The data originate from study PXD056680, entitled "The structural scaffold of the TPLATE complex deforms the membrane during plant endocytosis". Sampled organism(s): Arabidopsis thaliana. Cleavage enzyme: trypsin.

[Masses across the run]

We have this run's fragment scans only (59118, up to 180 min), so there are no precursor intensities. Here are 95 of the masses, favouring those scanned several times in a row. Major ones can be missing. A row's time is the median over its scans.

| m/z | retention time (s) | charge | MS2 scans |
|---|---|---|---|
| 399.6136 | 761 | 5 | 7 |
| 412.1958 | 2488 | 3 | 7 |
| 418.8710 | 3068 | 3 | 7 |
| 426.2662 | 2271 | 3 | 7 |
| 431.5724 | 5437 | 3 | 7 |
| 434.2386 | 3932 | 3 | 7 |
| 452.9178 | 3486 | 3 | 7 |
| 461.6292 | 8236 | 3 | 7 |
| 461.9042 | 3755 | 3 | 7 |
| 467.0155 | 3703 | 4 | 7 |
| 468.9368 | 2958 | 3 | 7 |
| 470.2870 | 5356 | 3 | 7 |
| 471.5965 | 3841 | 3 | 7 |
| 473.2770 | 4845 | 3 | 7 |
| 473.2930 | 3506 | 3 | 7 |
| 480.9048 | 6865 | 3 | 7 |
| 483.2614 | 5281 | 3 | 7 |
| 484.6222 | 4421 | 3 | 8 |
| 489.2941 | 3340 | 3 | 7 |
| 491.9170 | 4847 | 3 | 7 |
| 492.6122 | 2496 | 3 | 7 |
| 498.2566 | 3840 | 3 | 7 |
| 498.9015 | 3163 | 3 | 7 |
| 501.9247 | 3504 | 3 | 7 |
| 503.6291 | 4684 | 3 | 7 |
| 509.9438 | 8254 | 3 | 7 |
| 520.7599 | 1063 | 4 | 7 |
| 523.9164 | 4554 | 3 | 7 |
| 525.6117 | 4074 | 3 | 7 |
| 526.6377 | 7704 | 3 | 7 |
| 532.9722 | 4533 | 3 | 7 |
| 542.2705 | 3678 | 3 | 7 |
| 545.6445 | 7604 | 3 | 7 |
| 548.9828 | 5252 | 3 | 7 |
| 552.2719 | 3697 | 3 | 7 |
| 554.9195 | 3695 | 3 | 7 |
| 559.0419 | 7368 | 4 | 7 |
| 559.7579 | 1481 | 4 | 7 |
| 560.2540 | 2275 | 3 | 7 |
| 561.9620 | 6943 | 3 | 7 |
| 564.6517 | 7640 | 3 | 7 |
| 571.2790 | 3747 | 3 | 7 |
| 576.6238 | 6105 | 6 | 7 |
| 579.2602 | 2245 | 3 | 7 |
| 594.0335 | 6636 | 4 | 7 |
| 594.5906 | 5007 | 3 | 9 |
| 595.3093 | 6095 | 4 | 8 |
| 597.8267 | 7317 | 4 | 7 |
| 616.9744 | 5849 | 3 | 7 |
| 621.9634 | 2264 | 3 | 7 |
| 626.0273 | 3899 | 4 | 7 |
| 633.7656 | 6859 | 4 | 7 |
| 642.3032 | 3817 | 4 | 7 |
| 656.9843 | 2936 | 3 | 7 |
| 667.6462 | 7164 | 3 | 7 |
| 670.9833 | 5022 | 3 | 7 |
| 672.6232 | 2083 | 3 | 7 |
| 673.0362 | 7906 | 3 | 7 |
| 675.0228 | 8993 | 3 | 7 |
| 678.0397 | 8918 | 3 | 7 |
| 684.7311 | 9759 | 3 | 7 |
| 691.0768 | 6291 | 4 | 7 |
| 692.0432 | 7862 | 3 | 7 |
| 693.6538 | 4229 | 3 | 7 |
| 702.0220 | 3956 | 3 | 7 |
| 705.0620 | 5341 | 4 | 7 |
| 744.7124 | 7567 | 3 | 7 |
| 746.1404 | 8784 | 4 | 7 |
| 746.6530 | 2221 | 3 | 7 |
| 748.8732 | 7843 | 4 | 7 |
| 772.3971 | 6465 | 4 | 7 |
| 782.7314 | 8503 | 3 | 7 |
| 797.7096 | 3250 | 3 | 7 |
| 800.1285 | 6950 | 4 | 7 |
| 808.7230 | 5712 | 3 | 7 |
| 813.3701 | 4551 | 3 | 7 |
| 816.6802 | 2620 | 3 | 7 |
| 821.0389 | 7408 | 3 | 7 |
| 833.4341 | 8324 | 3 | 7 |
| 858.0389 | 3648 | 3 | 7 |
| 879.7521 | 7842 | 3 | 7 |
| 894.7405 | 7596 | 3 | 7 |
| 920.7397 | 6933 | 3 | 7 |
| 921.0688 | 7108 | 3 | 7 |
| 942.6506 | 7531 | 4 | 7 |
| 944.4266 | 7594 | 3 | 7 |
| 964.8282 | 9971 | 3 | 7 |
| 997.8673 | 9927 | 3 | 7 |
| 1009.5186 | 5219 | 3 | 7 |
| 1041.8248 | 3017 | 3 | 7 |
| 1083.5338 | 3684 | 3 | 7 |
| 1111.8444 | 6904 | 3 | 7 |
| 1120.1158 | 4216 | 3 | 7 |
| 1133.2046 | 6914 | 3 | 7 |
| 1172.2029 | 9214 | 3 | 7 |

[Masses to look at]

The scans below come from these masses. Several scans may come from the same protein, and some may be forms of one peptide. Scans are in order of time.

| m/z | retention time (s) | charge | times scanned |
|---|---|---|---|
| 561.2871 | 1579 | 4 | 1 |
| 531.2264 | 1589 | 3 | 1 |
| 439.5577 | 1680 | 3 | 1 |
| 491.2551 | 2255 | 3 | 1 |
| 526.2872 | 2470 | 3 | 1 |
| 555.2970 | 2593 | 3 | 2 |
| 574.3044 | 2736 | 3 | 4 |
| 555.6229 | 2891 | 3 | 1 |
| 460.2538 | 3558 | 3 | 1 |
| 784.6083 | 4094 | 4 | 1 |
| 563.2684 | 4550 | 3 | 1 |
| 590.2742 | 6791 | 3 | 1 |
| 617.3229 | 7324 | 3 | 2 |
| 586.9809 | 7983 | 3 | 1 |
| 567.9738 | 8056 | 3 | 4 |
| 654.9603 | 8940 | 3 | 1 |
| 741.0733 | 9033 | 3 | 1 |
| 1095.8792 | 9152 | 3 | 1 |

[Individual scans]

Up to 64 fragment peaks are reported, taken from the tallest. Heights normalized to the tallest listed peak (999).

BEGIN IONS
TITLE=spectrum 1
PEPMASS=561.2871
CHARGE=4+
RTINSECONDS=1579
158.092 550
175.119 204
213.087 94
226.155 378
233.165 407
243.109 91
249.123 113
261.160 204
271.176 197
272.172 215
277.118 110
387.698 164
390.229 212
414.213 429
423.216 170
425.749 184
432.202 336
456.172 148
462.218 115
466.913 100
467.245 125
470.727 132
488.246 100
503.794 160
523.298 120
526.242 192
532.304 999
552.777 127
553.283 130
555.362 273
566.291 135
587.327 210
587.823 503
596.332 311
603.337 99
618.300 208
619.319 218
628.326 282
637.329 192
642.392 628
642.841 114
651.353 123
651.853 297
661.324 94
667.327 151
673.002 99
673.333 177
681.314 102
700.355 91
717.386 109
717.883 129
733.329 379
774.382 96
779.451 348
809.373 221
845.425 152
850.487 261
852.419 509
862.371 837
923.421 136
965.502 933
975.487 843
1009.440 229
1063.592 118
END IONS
Fragment annotation:
| m/z | ion |
|---|---|
| 175.119 | y1 |
| 272.172 | y2 |
| 555.362 | y5 |
| 642.392 | y6 |
| 779.451 | y7 |
| 390.229 | y7²⁺ |
| 850.487 | y8 |
| 425.749 | y8²⁺ |
| 503.794 | y10²⁺ |
| 1063.592 | y11 |
| 532.304 | y11²⁺ |
| 596.332 | y12²⁺ |
| 717.386 | y14²⁺ |
| 673.002 | y20³⁺ |
| 226.155 | b2 |
| 566.291 | b5 |
| 681.314 | b6 |
| 809.373 | b8 |
| 923.421 | b9 |
| 462.218 | b9²⁺ |
| 526.242 | b10²⁺ |
| 158.092 | y1-NH3 |
| 523.298 | y11-H2O²⁺ |
| 587.327 | y12-H2O²⁺ |
| 587.823 | y12-NH3²⁺ |
| 651.353 | y13-H2O²⁺ |
| 651.853 | y13-NH3²⁺ |
| 213.087 | int(PD) |
| 243.109 | int(NQ) |
| 456.172 | int(PDQD) |
| 673.333 | y20³⁺ 13C |
| 717.883 | y14²⁺ 13C |
Proposed sequence: PKPDQDGANQQGGVAHSGLLPR
Probability: 0.99
Other contenders: none found

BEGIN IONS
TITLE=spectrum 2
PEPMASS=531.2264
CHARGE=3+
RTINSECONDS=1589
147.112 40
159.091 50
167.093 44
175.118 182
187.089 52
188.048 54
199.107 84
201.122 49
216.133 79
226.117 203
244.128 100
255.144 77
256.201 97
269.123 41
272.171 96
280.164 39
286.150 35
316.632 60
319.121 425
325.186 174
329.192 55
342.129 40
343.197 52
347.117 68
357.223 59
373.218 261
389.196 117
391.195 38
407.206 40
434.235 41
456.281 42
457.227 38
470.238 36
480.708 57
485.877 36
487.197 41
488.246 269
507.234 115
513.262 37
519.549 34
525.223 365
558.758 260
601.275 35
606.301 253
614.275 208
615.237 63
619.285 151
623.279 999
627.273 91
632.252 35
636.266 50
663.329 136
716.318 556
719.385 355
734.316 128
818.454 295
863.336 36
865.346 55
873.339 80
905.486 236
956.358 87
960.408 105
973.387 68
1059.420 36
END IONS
Fragment annotation:
| m/z | ion |
|---|---|
| 175.118 | y1 |
| 272.171 | y2 |
| 373.218 | y3 |
| 488.246 | y4 |
| 619.285 | y5 |
| 734.316 | y6 |
| 960.408 | y8 |
| 480.708 | y8²⁺ |
| 558.758 | y9²⁺ |
| 623.279 | y10²⁺ |
| 716.318 | y11²⁺ |
| 347.117 | b2 |
| 316.632 | b4²⁺ |
| 973.387 | b7 |
| 487.197 | b7²⁺ |
| 255.144 | y2-NH3 |
| 470.238 | y4-H2O |
| 601.275 | y5-H2O |
| 614.275 | y10-H2O²⁺ |
| 615.237 | b4-NH3 |
| 956.358 | b7-NH3 |
| 319.121 | a2 |
| 525.223 | precursor-H2O³⁺ |
| 199.107 | int(TP) |
| 286.150 | int(ER) |
| 342.129 | int(PED) |
| 159.091 | immonium W |
Proposed sequence: C(+57.02)WERPEDMDTPR
Probability: 0.99
Other contenders: none found

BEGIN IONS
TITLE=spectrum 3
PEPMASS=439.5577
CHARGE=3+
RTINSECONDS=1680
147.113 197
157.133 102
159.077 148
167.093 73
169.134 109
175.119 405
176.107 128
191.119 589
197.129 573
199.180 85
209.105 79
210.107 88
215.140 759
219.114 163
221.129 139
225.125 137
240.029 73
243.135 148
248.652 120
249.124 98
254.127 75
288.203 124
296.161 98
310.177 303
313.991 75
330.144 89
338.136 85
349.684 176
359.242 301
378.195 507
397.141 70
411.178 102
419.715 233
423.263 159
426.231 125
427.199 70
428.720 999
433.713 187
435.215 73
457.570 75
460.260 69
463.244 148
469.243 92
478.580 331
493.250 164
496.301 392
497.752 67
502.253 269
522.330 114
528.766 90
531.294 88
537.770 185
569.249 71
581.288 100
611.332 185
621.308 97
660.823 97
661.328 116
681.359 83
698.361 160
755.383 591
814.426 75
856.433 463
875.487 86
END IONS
Fragment annotation:
| m/z | ion |
|---|---|
| 175.119 | y1 |
| 288.203 | y2 |
| 359.242 | y3 |
| 496.301 | y4 |
| 248.652 | y4²⁺ |
| 611.332 | y5 |
| 698.361 | y6 |
| 349.684 | y6²⁺ |
| 755.383 | y7 |
| 378.195 | y7²⁺ |
| 856.433 | y8 |
| 428.720 | y8²⁺ |
| 502.253 | y9²⁺ |
| 537.770 | y10²⁺ |
| 243.135 | b2 |
| 419.715 | y8-H2O²⁺ |
| 493.250 | y9-H2O²⁺ |
| 528.766 | y10-H2O²⁺ |
| 225.125 | b2-H2O |
| 296.161 | b3-H2O |
| 215.140 | a2 |
| 159.077 | int(TG) |
| 191.119 | int(AF-CO) |
| 209.105 | int(HA) |
| 219.114 | int(AF) |
| 221.129 | int(FT-CO) |
| 249.124 | int(FT) |
Proposed sequence: EIAFTGSDHAIR
Probability: 0.99
Other contenders: none found

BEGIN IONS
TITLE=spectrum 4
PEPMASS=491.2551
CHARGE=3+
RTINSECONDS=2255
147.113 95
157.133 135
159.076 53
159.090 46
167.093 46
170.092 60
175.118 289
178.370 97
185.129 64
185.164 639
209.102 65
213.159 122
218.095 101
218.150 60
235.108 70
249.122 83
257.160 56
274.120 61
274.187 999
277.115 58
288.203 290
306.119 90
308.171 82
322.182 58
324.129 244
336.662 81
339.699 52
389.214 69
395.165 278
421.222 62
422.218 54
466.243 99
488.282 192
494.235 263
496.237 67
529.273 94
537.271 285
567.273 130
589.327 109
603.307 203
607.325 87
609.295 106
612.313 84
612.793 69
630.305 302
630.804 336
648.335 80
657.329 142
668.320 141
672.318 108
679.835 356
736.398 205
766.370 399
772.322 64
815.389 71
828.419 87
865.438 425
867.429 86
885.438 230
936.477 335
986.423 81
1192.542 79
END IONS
Fragment annotation:
| m/z | ion |
|---|---|
| 175.118 | y1 |
| 274.187 | y2 |
| 389.214 | y3 |
| 488.282 | y4 |
| 603.307 | y5 |
| 766.370 | y6 |
| 865.438 | y7 |
| 936.477 | y8 |
| 537.271 | y9²⁺ |
| 630.305 | y11²⁺ |
| 679.835 | y12²⁺ |
| 213.159 | b2 |
| 257.160 | y2-NH3 |
| 185.164 | a2 |
| 209.102 | int(HA) |
| 306.119 | int(GEH-H2O) |
| 308.171 | int(HAV) |
| 324.129 | int(GEH) |
| 395.165 | int(GEHA) |
| 630.804 | y11²⁺ 13C |
Proposed sequence: LVGEHAVYDVDVR
Probability: 0.99
Other contenders: none found

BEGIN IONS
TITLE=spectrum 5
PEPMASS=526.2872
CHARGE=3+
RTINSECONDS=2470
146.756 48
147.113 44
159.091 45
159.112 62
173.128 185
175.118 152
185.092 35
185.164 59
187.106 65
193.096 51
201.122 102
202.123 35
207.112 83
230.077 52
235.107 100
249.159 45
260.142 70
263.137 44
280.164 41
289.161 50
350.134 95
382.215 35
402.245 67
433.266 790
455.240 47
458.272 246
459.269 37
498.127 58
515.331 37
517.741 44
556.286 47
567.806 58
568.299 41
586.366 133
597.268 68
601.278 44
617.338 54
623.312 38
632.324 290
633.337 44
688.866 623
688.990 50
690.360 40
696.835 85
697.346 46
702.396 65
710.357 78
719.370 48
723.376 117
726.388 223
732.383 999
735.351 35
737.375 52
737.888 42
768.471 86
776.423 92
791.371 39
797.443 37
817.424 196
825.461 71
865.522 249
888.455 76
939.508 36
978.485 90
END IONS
Fragment annotation:
| m/z | ion |
|---|---|
| 175.118 | y1 |
| 289.161 | y2 |
| 402.245 | y3 |
| 617.338 | y5 |
| 567.806 | y9²⁺ |
| 632.324 | y10²⁺ |
| 688.866 | y11²⁺ |
| 732.383 | y12²⁺ |
| 201.122 | b2 |
| 797.443 | b7 |
| 623.312 | y10-H2O²⁺ |
| 723.376 | y12-H2O²⁺ |
| 173.128 | a2 |
Proposed sequence: LSIERPTYTNLNR
Probability: 0.99
Other contenders: none found

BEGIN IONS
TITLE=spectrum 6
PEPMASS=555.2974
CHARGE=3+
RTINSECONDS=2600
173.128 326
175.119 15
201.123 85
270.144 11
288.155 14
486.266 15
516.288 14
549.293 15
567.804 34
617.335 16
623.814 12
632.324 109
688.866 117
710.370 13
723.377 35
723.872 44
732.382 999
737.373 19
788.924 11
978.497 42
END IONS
Relative to scan 5, the neutral mass is about 87.03 Da heavier. The peaks in common include that scan's y1, y5, y9²⁺, y10²⁺, y11²⁺ and y12²⁺. Moved by the same mass: scan 5's b2 to 288.155 (b3 here).
Fragment annotation:
| m/z | ion |
|---|---|
| 175.119 | y1 |
| 516.288 | y4 |
| 617.335 | y5 |
| 978.497 | y8 |
| 567.804 | y9²⁺ |
| 632.324 | y10²⁺ |
| 688.866 | y11²⁺ |
| 732.382 | y12²⁺ |
| 788.924 | y13²⁺ |
| 201.123 | b2 |
| 288.155 | b3 |
| 623.814 | y10-NH3²⁺ |
| 723.377 | y12-H2O²⁺ |
| 723.872 | y12-NH3²⁺ |
| 270.144 | b3-H2O |
| 173.128 | a2 |
| 549.293 | precursor-H2O³⁺ |
| 486.266 | int(SIER) |
Proposed sequence: SLSIERPTYTNLNR
Probability: 0.99
Other contenders: none found

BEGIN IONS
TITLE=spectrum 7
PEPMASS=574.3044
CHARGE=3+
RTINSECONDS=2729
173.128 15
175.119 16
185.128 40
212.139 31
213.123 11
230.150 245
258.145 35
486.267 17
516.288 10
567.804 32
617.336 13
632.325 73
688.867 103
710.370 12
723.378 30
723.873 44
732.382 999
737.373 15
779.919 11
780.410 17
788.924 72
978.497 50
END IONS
Against scan 6, this peptide measures about 57.02 Da heavier. The peaks in common include scan 6's y4, y5, y8, y9²⁺, y10²⁺, y11²⁺, y12²⁺ and y13²⁺. Moved by the same mass: that scan's b2 to 258.145.
Fragment annotation:
| m/z | ion |
|---|---|
| 175.119 | y1 |
| 516.288 | y4 |
| 617.336 | y5 |
| 978.497 | y8 |
| 567.804 | y9²⁺ |
| 632.325 | y10²⁺ |
| 688.867 | y11²⁺ |
| 732.382 | y12²⁺ |
| 788.924 | y13²⁺ |
| 258.145 | b2 |
| 723.378 | y12-H2O²⁺ |
| 723.873 | y12-NH3²⁺ |
| 779.919 | y13-H2O²⁺ |
| 230.150 | a2 |
| 486.267 | int(SIER) |
Proposed sequence: (+57.02)-SLSIERPTYTNLNR
Probability: 0.85
Other contenders: none found

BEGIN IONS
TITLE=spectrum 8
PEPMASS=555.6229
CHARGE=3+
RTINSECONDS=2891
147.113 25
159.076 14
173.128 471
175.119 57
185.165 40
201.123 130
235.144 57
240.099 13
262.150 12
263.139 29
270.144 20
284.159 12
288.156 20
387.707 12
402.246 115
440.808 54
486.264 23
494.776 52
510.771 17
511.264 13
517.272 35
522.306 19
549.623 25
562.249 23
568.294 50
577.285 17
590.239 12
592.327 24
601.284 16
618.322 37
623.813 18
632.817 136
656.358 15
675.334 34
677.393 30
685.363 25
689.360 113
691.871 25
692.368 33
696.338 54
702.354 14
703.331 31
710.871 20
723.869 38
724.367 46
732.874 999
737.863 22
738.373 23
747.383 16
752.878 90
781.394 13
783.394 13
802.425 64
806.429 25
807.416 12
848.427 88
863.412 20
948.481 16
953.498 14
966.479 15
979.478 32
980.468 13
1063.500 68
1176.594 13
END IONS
Compared with scan 6, the neutral mass is about 0.98 Da heavier. Recurring here: that scan's b2, b3 and y1. Moved by the same mass, divided by the ion's charge: that scan's y4 to 517.272, y5 to 618.322, y8 to 979.478, y9²⁺ to 568.294, y10²⁺ to 632.817.
Fragment annotation:
| m/z | ion |
|---|---|
| 175.119 | y1 |
| 402.246 | y3 |
| 517.272 | y4 |
| 618.322 | y5 |
| 979.478 | y8 |
| 568.294 | y9²⁺ |
| 632.817 | y10²⁺ |
| 689.360 | y11²⁺ |
| 732.874 | y12²⁺ |
| 201.123 | b2 |
| 288.156 | b3 |
| 723.869 | y12-H2O²⁺ |
| 724.367 | y12-NH3²⁺ |
| 270.144 | b3-H2O |
| 173.128 | a2 |
| 549.623 | precursor-H2O³⁺ |
| 486.264 | int(SIER) |
Proposed sequence: SLSIERPTYTN(+0.98)LNR
Probability: 0.95
Other contenders: none found

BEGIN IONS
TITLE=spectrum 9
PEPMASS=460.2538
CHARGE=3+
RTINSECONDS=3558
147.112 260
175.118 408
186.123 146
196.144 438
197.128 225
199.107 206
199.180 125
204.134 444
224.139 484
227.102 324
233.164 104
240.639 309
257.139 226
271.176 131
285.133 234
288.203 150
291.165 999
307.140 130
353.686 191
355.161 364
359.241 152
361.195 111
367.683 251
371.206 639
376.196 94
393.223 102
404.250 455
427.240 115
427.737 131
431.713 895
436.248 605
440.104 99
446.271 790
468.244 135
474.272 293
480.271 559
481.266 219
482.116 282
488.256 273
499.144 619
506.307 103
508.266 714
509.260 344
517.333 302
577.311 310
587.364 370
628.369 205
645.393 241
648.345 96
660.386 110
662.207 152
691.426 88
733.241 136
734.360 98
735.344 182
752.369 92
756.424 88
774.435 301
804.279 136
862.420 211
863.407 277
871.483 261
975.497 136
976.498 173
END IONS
Fragment annotation: none made
Proposed sequence: unidentified

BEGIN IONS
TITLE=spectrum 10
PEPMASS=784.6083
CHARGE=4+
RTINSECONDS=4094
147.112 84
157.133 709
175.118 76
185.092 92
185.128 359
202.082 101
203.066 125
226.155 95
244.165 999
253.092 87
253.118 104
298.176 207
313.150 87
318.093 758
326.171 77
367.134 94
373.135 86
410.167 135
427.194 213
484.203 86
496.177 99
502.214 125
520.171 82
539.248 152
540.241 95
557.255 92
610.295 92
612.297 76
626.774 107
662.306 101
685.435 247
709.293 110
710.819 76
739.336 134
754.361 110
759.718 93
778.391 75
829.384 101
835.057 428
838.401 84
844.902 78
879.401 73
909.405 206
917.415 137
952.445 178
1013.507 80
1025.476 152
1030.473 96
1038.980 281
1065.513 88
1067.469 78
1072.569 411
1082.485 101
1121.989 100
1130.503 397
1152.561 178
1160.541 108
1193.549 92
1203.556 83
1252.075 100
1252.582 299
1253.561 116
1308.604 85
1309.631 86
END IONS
Fragment annotation:
| m/z | ion |
|---|---|
| 147.112 | y1 |
| 244.165 | y2 |
| 610.295 | y5 |
| 739.336 | y6 |
| 838.401 | y7 |
| 952.445 | y8 |
| 1152.561 | y10 |
| 844.902 | y16²⁺ |
| 1038.980 | y19²⁺ |
| 1203.556 | y23²⁺ |
| 1252.075 | y24²⁺ |
| 835.057 | y24³⁺ |
| 185.128 | b2 |
| 502.214 | b5 |
| 226.155 | y2-H2O |
| 1030.473 | y19-NH3²⁺ |
| 1308.604 | y25-H2O²⁺ |
| 484.203 | b5-H2O |
| 157.133 | a2 |
| 185.092 | int(PS) |
| 203.066 | int(SD) |
| 253.092 | int(HD) |
| 313.150 | int(PSGA) |
| 318.093 | int(SDD) |
| 367.134 | int(NHD) |
| 427.194 | int(PSGAN) |
| 496.177 | int(ENHD) |
Proposed sequence: ALSDDMPSGANPYQHDGAGVSLNVENHDPK
Probability: 0.90
Other contenders: none found

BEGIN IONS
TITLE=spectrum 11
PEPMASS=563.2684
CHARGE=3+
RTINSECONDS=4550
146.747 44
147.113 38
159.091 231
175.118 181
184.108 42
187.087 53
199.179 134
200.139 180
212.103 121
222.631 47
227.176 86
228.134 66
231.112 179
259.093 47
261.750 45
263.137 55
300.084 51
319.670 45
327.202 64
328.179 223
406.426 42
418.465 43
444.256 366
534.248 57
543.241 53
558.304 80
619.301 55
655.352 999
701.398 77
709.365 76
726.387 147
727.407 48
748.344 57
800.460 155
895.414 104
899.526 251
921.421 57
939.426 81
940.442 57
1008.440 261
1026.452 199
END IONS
Fragment annotation:
| m/z | ion |
|---|---|
| 175.118 | y1 |
| 444.256 | y4 |
| 222.631 | y4²⁺ |
| 558.304 | y5 |
| 655.352 | y6 |
| 328.179 | y6²⁺ |
| 726.387 | y7 |
| 227.176 | b2 |
| 319.670 | y6-NH3²⁺ |
| 709.365 | y7-NH3 |
| 199.179 | a2 |
| 184.108 | int(PN-CO) |
| 212.103 | int(PN) |
| 259.093 | int(EE) |
| 159.091 | immonium W |
Proposed sequence: ILMEEC(+57.02)WAPNPTAR
Probability: 0.90
Other contenders: none found

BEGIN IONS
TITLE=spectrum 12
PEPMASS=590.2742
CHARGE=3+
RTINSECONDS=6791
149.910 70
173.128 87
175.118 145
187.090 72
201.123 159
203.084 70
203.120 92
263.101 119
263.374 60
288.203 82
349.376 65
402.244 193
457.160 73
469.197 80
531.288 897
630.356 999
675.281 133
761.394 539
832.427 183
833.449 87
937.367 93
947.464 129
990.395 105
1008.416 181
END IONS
Fragment annotation:
| m/z | ion |
|---|---|
| 175.118 | y1 |
| 288.203 | y2 |
| 402.244 | y3 |
| 531.288 | y4 |
| 630.356 | y5 |
| 761.394 | y6 |
| 832.427 | y7 |
| 947.464 | y8 |
| 201.123 | b2 |
| 675.281 | b6 |
| 937.367 | b8 |
| 1008.416 | b9 |
| 990.395 | b9-H2O |
| 173.128 | a2 |
| 203.084 | int(AM) |
| 263.101 | int(FD) |
Proposed sequence: VTESEEFDAMVENLR
Probability: 0.99
Other contenders: none found

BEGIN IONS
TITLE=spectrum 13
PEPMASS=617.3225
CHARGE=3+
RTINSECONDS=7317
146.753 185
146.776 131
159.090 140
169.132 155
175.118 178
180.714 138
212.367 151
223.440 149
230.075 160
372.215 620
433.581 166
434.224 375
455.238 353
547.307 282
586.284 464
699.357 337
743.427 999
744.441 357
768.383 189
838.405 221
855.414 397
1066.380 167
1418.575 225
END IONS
Fragment annotation:
| m/z | ion |
|---|---|
| 434.224 | y4 |
| 547.307 | y5 |
| 743.427 | y7 |
| 372.215 | y7²⁺ |
| 455.238 | b3 |
| 586.284 | b4 |
| 699.357 | b5 |
| 768.383 | b6-H2O |
| 855.414 | b7-H2O |
Proposed sequence: (+57.02)-IHFMLSSYAPVISAEK
Probability: 0.35
Other contenders: IH(+57.02)FMLSSYAPVISAEK (0.05)
Too few site-determining ions to place the modification firmly.

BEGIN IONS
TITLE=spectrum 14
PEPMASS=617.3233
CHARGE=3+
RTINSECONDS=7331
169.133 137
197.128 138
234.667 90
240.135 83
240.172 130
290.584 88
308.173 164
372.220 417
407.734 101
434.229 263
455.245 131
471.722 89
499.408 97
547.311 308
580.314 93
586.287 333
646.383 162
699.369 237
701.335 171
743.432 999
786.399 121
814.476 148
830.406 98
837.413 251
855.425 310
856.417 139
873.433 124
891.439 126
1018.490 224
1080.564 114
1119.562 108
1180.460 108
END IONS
Fragment annotation:
| m/z | ion |
|---|---|
| 434.229 | y4 |
| 547.311 | y5 |
| 646.383 | y6 |
| 743.432 | y7 |
| 372.220 | y7²⁺ |
| 814.476 | y8 |
| 407.734 | y8²⁺ |
| 308.173 | b2 |
| 455.245 | b3 |
| 586.287 | b4 |
| 699.369 | b5 |
| 786.399 | b6 |
| 873.433 | b7 |
| 855.425 | b7-H2O |
| 1018.490 | b8-H2O |
| 169.133 | int(PV-CO) |
| 197.128 | int(PV) |
Proposed sequence: (+57.02)-IHFMLSSYAPVISAEK
Probability: 0.60
Other contenders: IH(+57.02)FMLSSYAPVISAEK (0.15)
Too few site-determining ions to place the modification firmly.

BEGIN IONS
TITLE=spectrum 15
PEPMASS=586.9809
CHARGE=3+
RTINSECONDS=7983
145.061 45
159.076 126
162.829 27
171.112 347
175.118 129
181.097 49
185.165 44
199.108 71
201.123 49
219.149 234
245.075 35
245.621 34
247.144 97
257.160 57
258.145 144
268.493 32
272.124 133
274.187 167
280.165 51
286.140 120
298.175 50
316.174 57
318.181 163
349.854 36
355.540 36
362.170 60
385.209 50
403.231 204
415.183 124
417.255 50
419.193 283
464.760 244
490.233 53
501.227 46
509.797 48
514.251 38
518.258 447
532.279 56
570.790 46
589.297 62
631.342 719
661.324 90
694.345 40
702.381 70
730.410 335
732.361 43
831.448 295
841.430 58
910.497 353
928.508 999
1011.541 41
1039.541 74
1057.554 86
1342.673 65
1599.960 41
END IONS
Fragment annotation:
| m/z | ion |
|---|---|
| 175.118 | y1 |
| 274.187 | y2 |
| 403.231 | y3 |
| 518.258 | y4 |
| 631.342 | y5 |
| 316.174 | y5²⁺ |
| 730.410 | y6 |
| 831.448 | y7 |
| 928.508 | y8 |
| 464.760 | y8²⁺ |
| 1057.554 | y9 |
| 1342.673 | y11 |
| 171.112 | b2 |
| 318.181 | b3 |
| 417.255 | b4 |
| 589.297 | b5 |
| 702.381 | b6 |
| 257.160 | y2-NH3 |
| 501.227 | y4-NH3 |
| 910.497 | y8-H2O |
| 1039.541 | y9-H2O |
| 181.097 | int(PT-H2O) |
| 199.108 | int(PT) |
| 201.123 | int(TV) |
| 219.149 | int(VF-CO) |
| 245.075 | int(DE) |
| 247.144 | int(VF) |
| 258.145 | int(D(+57.02)L-CO) |
| 272.124 | int(VD(+57.02)) |
| 280.165 | int(PTV-H2O) |
| 286.140 | int(D(+57.02)L) |
| 298.175 | int(PTV) |
| 385.209 | int(VD(+57.02)L) |
| 415.183 | int(D(+57.02)LE) |
| 419.193 | int(FVD(+57.02)) |
| 514.251 | int(VD(+57.02)LE) |
| 532.279 | int(FVD(+57.02)L) |
Proposed sequence: AVFVD(+57.02)LEPTVIDEVR
Probability: 0.75
Other contenders: none found

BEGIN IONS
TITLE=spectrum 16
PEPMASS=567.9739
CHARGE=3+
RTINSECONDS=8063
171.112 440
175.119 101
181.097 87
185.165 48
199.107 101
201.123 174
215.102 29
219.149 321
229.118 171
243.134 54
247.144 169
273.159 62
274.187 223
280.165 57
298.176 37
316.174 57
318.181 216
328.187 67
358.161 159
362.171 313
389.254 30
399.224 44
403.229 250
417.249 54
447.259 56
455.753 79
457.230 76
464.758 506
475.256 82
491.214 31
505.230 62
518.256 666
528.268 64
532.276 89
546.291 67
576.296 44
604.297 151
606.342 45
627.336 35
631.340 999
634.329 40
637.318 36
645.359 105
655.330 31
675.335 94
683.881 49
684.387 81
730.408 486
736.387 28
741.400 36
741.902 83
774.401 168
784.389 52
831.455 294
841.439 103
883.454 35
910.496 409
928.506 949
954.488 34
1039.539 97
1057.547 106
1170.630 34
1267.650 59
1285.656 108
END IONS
Fragment annotation:
| m/z | ion |
|---|---|
| 175.119 | y1 |
| 274.187 | y2 |
| 403.229 | y3 |
| 518.256 | y4 |
| 631.340 | y5 |
| 316.174 | y5²⁺ |
| 730.408 | y6 |
| 831.455 | y7 |
| 928.506 | y8 |
| 464.758 | y8²⁺ |
| 1057.547 | y9 |
| 1170.630 | y10 |
| 1285.656 | y11 |
| 171.112 | b2 |
| 318.181 | b3 |
| 417.249 | b4 |
| 532.276 | b5 |
| 645.359 | b6 |
| 774.401 | b7 |
| 910.496 | y8-H2O |
| 455.753 | y8-H2O²⁺ |
| 1039.539 | y9-H2O |
| 1267.650 | y11-H2O |
| 634.329 | y11-H2O²⁺ |
| 954.488 | b9-H2O |
| 389.254 | a4 |
| 181.097 | int(PT-H2O) |
| 199.107 | int(PT) |
| 201.123 | int(TV) |
| 215.102 | int(VD) |
| 219.149 | int(VF-CO) |
| 229.118 | int(DL) |
| 243.134 | int(LE) |
| 247.144 | int(VF) |
| 280.165 | int(PTV-H2O) |
| 298.176 | int(PTV) |
| 328.187 | int(VDL) |
| 358.161 | int(DLE) |
| 362.171 | int(FVD) |
| 457.230 | int(VDLE) |
| 475.256 | int(FVDL) |
| 655.330 | int(PTVIDE) |
Proposed sequence: AVFVDLEPTVIDEVR
Probability: 0.99
Other contenders: none found

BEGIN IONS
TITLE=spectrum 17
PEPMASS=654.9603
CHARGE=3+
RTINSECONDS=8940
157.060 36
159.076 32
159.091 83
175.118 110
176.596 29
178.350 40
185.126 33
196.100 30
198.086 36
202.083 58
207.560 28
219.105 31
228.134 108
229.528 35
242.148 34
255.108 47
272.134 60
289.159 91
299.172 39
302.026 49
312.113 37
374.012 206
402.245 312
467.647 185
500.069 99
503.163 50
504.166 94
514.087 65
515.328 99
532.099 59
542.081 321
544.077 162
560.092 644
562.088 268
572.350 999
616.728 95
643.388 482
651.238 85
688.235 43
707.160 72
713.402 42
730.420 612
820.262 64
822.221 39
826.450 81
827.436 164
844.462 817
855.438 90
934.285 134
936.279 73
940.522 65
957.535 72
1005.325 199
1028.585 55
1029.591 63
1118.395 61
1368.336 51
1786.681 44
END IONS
Fragment annotation: none made
Proposed sequence: no peptide assigned

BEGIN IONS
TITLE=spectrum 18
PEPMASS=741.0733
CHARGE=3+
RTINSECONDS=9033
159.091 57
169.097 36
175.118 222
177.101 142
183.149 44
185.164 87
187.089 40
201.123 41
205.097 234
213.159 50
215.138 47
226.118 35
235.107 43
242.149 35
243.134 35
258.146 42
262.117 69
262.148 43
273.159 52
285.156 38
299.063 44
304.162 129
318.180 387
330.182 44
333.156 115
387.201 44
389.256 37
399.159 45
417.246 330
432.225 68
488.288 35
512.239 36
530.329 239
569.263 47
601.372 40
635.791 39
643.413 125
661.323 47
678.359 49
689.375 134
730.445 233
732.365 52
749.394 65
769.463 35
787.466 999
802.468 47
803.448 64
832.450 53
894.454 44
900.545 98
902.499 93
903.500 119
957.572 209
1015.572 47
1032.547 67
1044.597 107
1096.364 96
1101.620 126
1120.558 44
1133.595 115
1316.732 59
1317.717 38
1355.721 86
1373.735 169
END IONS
Fragment annotation:
| m/z | ion |
|---|---|
| 175.118 | y1 |
| 304.162 | y2 |
| 530.329 | y4 |
| 643.413 | y5 |
| 730.445 | y6 |
| 787.466 | y7 |
| 900.545 | y8 |
| 957.572 | y9 |
| 1044.597 | y10 |
| 1101.620 | y11 |
| 1373.735 | y15 |
| 205.097 | b2 |
| 318.180 | b3 |
| 417.246 | b4 |
| 678.359 | b6 |
| 749.394 | b7 |
| 769.463 | y7-H2O |
| 1355.721 | y15-H2O |
| 894.454 | y19-NH3²⁺ |
| 187.089 | b2-H2O |
| 732.365 | b7-NH3 |
| 177.101 | a2 |
| 389.256 | a4 |
| 185.164 | int(LV-CO) |
| 201.123 | int(SL) |
| 213.159 | int(LV) |
| 215.138 | int(LE-CO) |
| 243.134 | int(LE) |
| 258.146 | int(SGL) |
| 262.117 | int(FN) |
| 285.156 | int(NAV) |
| 333.156 | int(FNA) |
| 432.225 | int(VFNA) |
Proposed sequence: GFLVFNAVGGGTGSGLGSLLLER
Probability: 0.99
Other contenders: none found

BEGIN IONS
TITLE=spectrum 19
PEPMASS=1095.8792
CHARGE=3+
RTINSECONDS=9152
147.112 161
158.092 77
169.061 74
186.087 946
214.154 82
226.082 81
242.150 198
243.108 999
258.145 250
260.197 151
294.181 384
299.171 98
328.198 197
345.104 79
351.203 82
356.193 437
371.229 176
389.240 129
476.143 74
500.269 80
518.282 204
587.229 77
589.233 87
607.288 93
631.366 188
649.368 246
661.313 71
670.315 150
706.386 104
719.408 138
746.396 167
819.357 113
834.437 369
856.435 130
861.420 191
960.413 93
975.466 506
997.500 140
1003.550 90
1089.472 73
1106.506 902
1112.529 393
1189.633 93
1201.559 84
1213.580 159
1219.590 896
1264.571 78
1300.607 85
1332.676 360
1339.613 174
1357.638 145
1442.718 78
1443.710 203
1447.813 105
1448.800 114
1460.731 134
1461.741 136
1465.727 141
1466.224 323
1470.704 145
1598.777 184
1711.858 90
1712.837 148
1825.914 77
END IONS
Fragment annotation:
| m/z | ion |
|---|---|
| 147.112 | y1 |
| 260.197 | y2 |
| 389.240 | y3 |
| 518.282 | y4 |
| 631.366 | y5 |
| 746.396 | y6 |
| 861.420 | y7 |
| 975.466 | y8 |
| 1106.506 | y9 |
| 1219.590 | y10 |
| 1332.676 | y11 |
| 1460.731 | y12 |
| 1465.727 | y27²⁺ |
| 186.087 | b2 |
| 243.108 | b3 |
| 356.193 | b4 |
| 649.368 | b7 |
| 706.386 | b8 |
| 1003.550 | b11 |
| 1189.633 | b13 |
| 1712.837 | b18 |
| 1825.914 | b19 |
| 371.229 | y3-H2O |
| 500.269 | y4-H2O |
| 1089.472 | y9-NH3 |
| 1442.718 | y12-H2O |
| 1443.710 | y12-NH3 |
| 169.061 | b2-NH3 |
| 226.082 | b3-NH3 |
| 158.092 | a2 |
| 328.198 | a4 |
| 214.154 | int(LQ-CO) |
| 242.150 | int(LQ) |
| 258.145 | int(SGL) |
| 294.181 | int(PPV) |
| 299.171 | int(GLQ) |
| 345.104 | int(NDD) |
| 351.203 | int(PPVG) |
| 476.143 | int(MNDD) |
| 1461.741 | y12 13C |
| 1466.224 | y27²⁺ 13C |
Proposed sequence: NAGLPPVGPSLADYDTSGLQIIMNDDLEELK
Probability: 0.99
Other contenders: none found

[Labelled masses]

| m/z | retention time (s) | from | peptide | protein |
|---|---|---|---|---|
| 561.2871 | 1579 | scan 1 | PKPDQDGANQQGGVAHSGLLPR | At1g07360 |
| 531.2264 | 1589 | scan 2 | C(+57.02)WERPEDMDTPR | Endoglucanase (A0A5S9WTR0) (or a close relative) |
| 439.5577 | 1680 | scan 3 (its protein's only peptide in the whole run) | EIAFTGSDHAIR | At4g01990 (rests on one peptide) |
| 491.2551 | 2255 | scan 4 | LVGEHAVYDVDVR | VCR |
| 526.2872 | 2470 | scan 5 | LSIERPTYTNLNR | TUBA2 |
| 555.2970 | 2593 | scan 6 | SLSIERPTYTNLNR | TUBA2 |
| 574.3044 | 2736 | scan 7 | (+57.02)-SLSIERPTYTNLNR | TUBA2 |
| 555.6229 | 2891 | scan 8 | SLSIERPTYTN(+0.98)LNR | TUBA2 |
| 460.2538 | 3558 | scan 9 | not assigned | - |
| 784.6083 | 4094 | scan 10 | ALSDDMPSGANPYQHDGAGVSLNVENHDPK | Protein kinase domain-containing protein (A0A5S9UQU0) |
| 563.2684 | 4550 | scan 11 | ILMEEC(+57.02)WAPNPTAR | Protein kinase domain-containing protein (A0A5S9UQU0) |
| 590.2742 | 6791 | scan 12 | VTESEEFDAMVENLR | Protein kinase domain-containing protein (A0A5S9UQU0) |
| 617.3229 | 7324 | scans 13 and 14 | (+57.02)-IHFMLSSYAPVISAEK (uncertain) | TUBA2 (or a close relative), if the peptide is right |
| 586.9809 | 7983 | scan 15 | AVFVD(+57.02)LEPTVIDEVR (uncertain) | TUBA2 (or a close relative), if the peptide is right |
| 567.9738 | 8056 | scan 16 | AVFVDLEPTVIDEVR | TUBA2 (or a close relative) |
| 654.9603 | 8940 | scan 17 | not assigned | - |
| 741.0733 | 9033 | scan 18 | GFLVFNAVGGGTGSGLGSLLLER | TUBA2 (or a close relative) |
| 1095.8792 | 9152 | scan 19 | NAGLPPVGPSLADYDTSGLQIIMNDDLEELK | Protein kinase domain-containing protein (A0A5S9UQU0) |

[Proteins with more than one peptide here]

- Scans 5, 6, 7, 8, 16 and 18: 4 peptides of Tubulin alpha-2 chain (TUBA2, B9DGT7). These scans cover residues 65-79, 134-156 and 216-229 of its 450 residues. 2 of the peptides could also come from a close relative. Scans 13, 14 and 15 may belong here too.
- Scans 10, 11, 12 and 19: 4 peptides of Protein kinase domain-containing protein (At1g16270, A0A5S9UQU0). These scans cover residues 722-751, 808-822, 837-867 and 1103-1116 of its 1147 residues.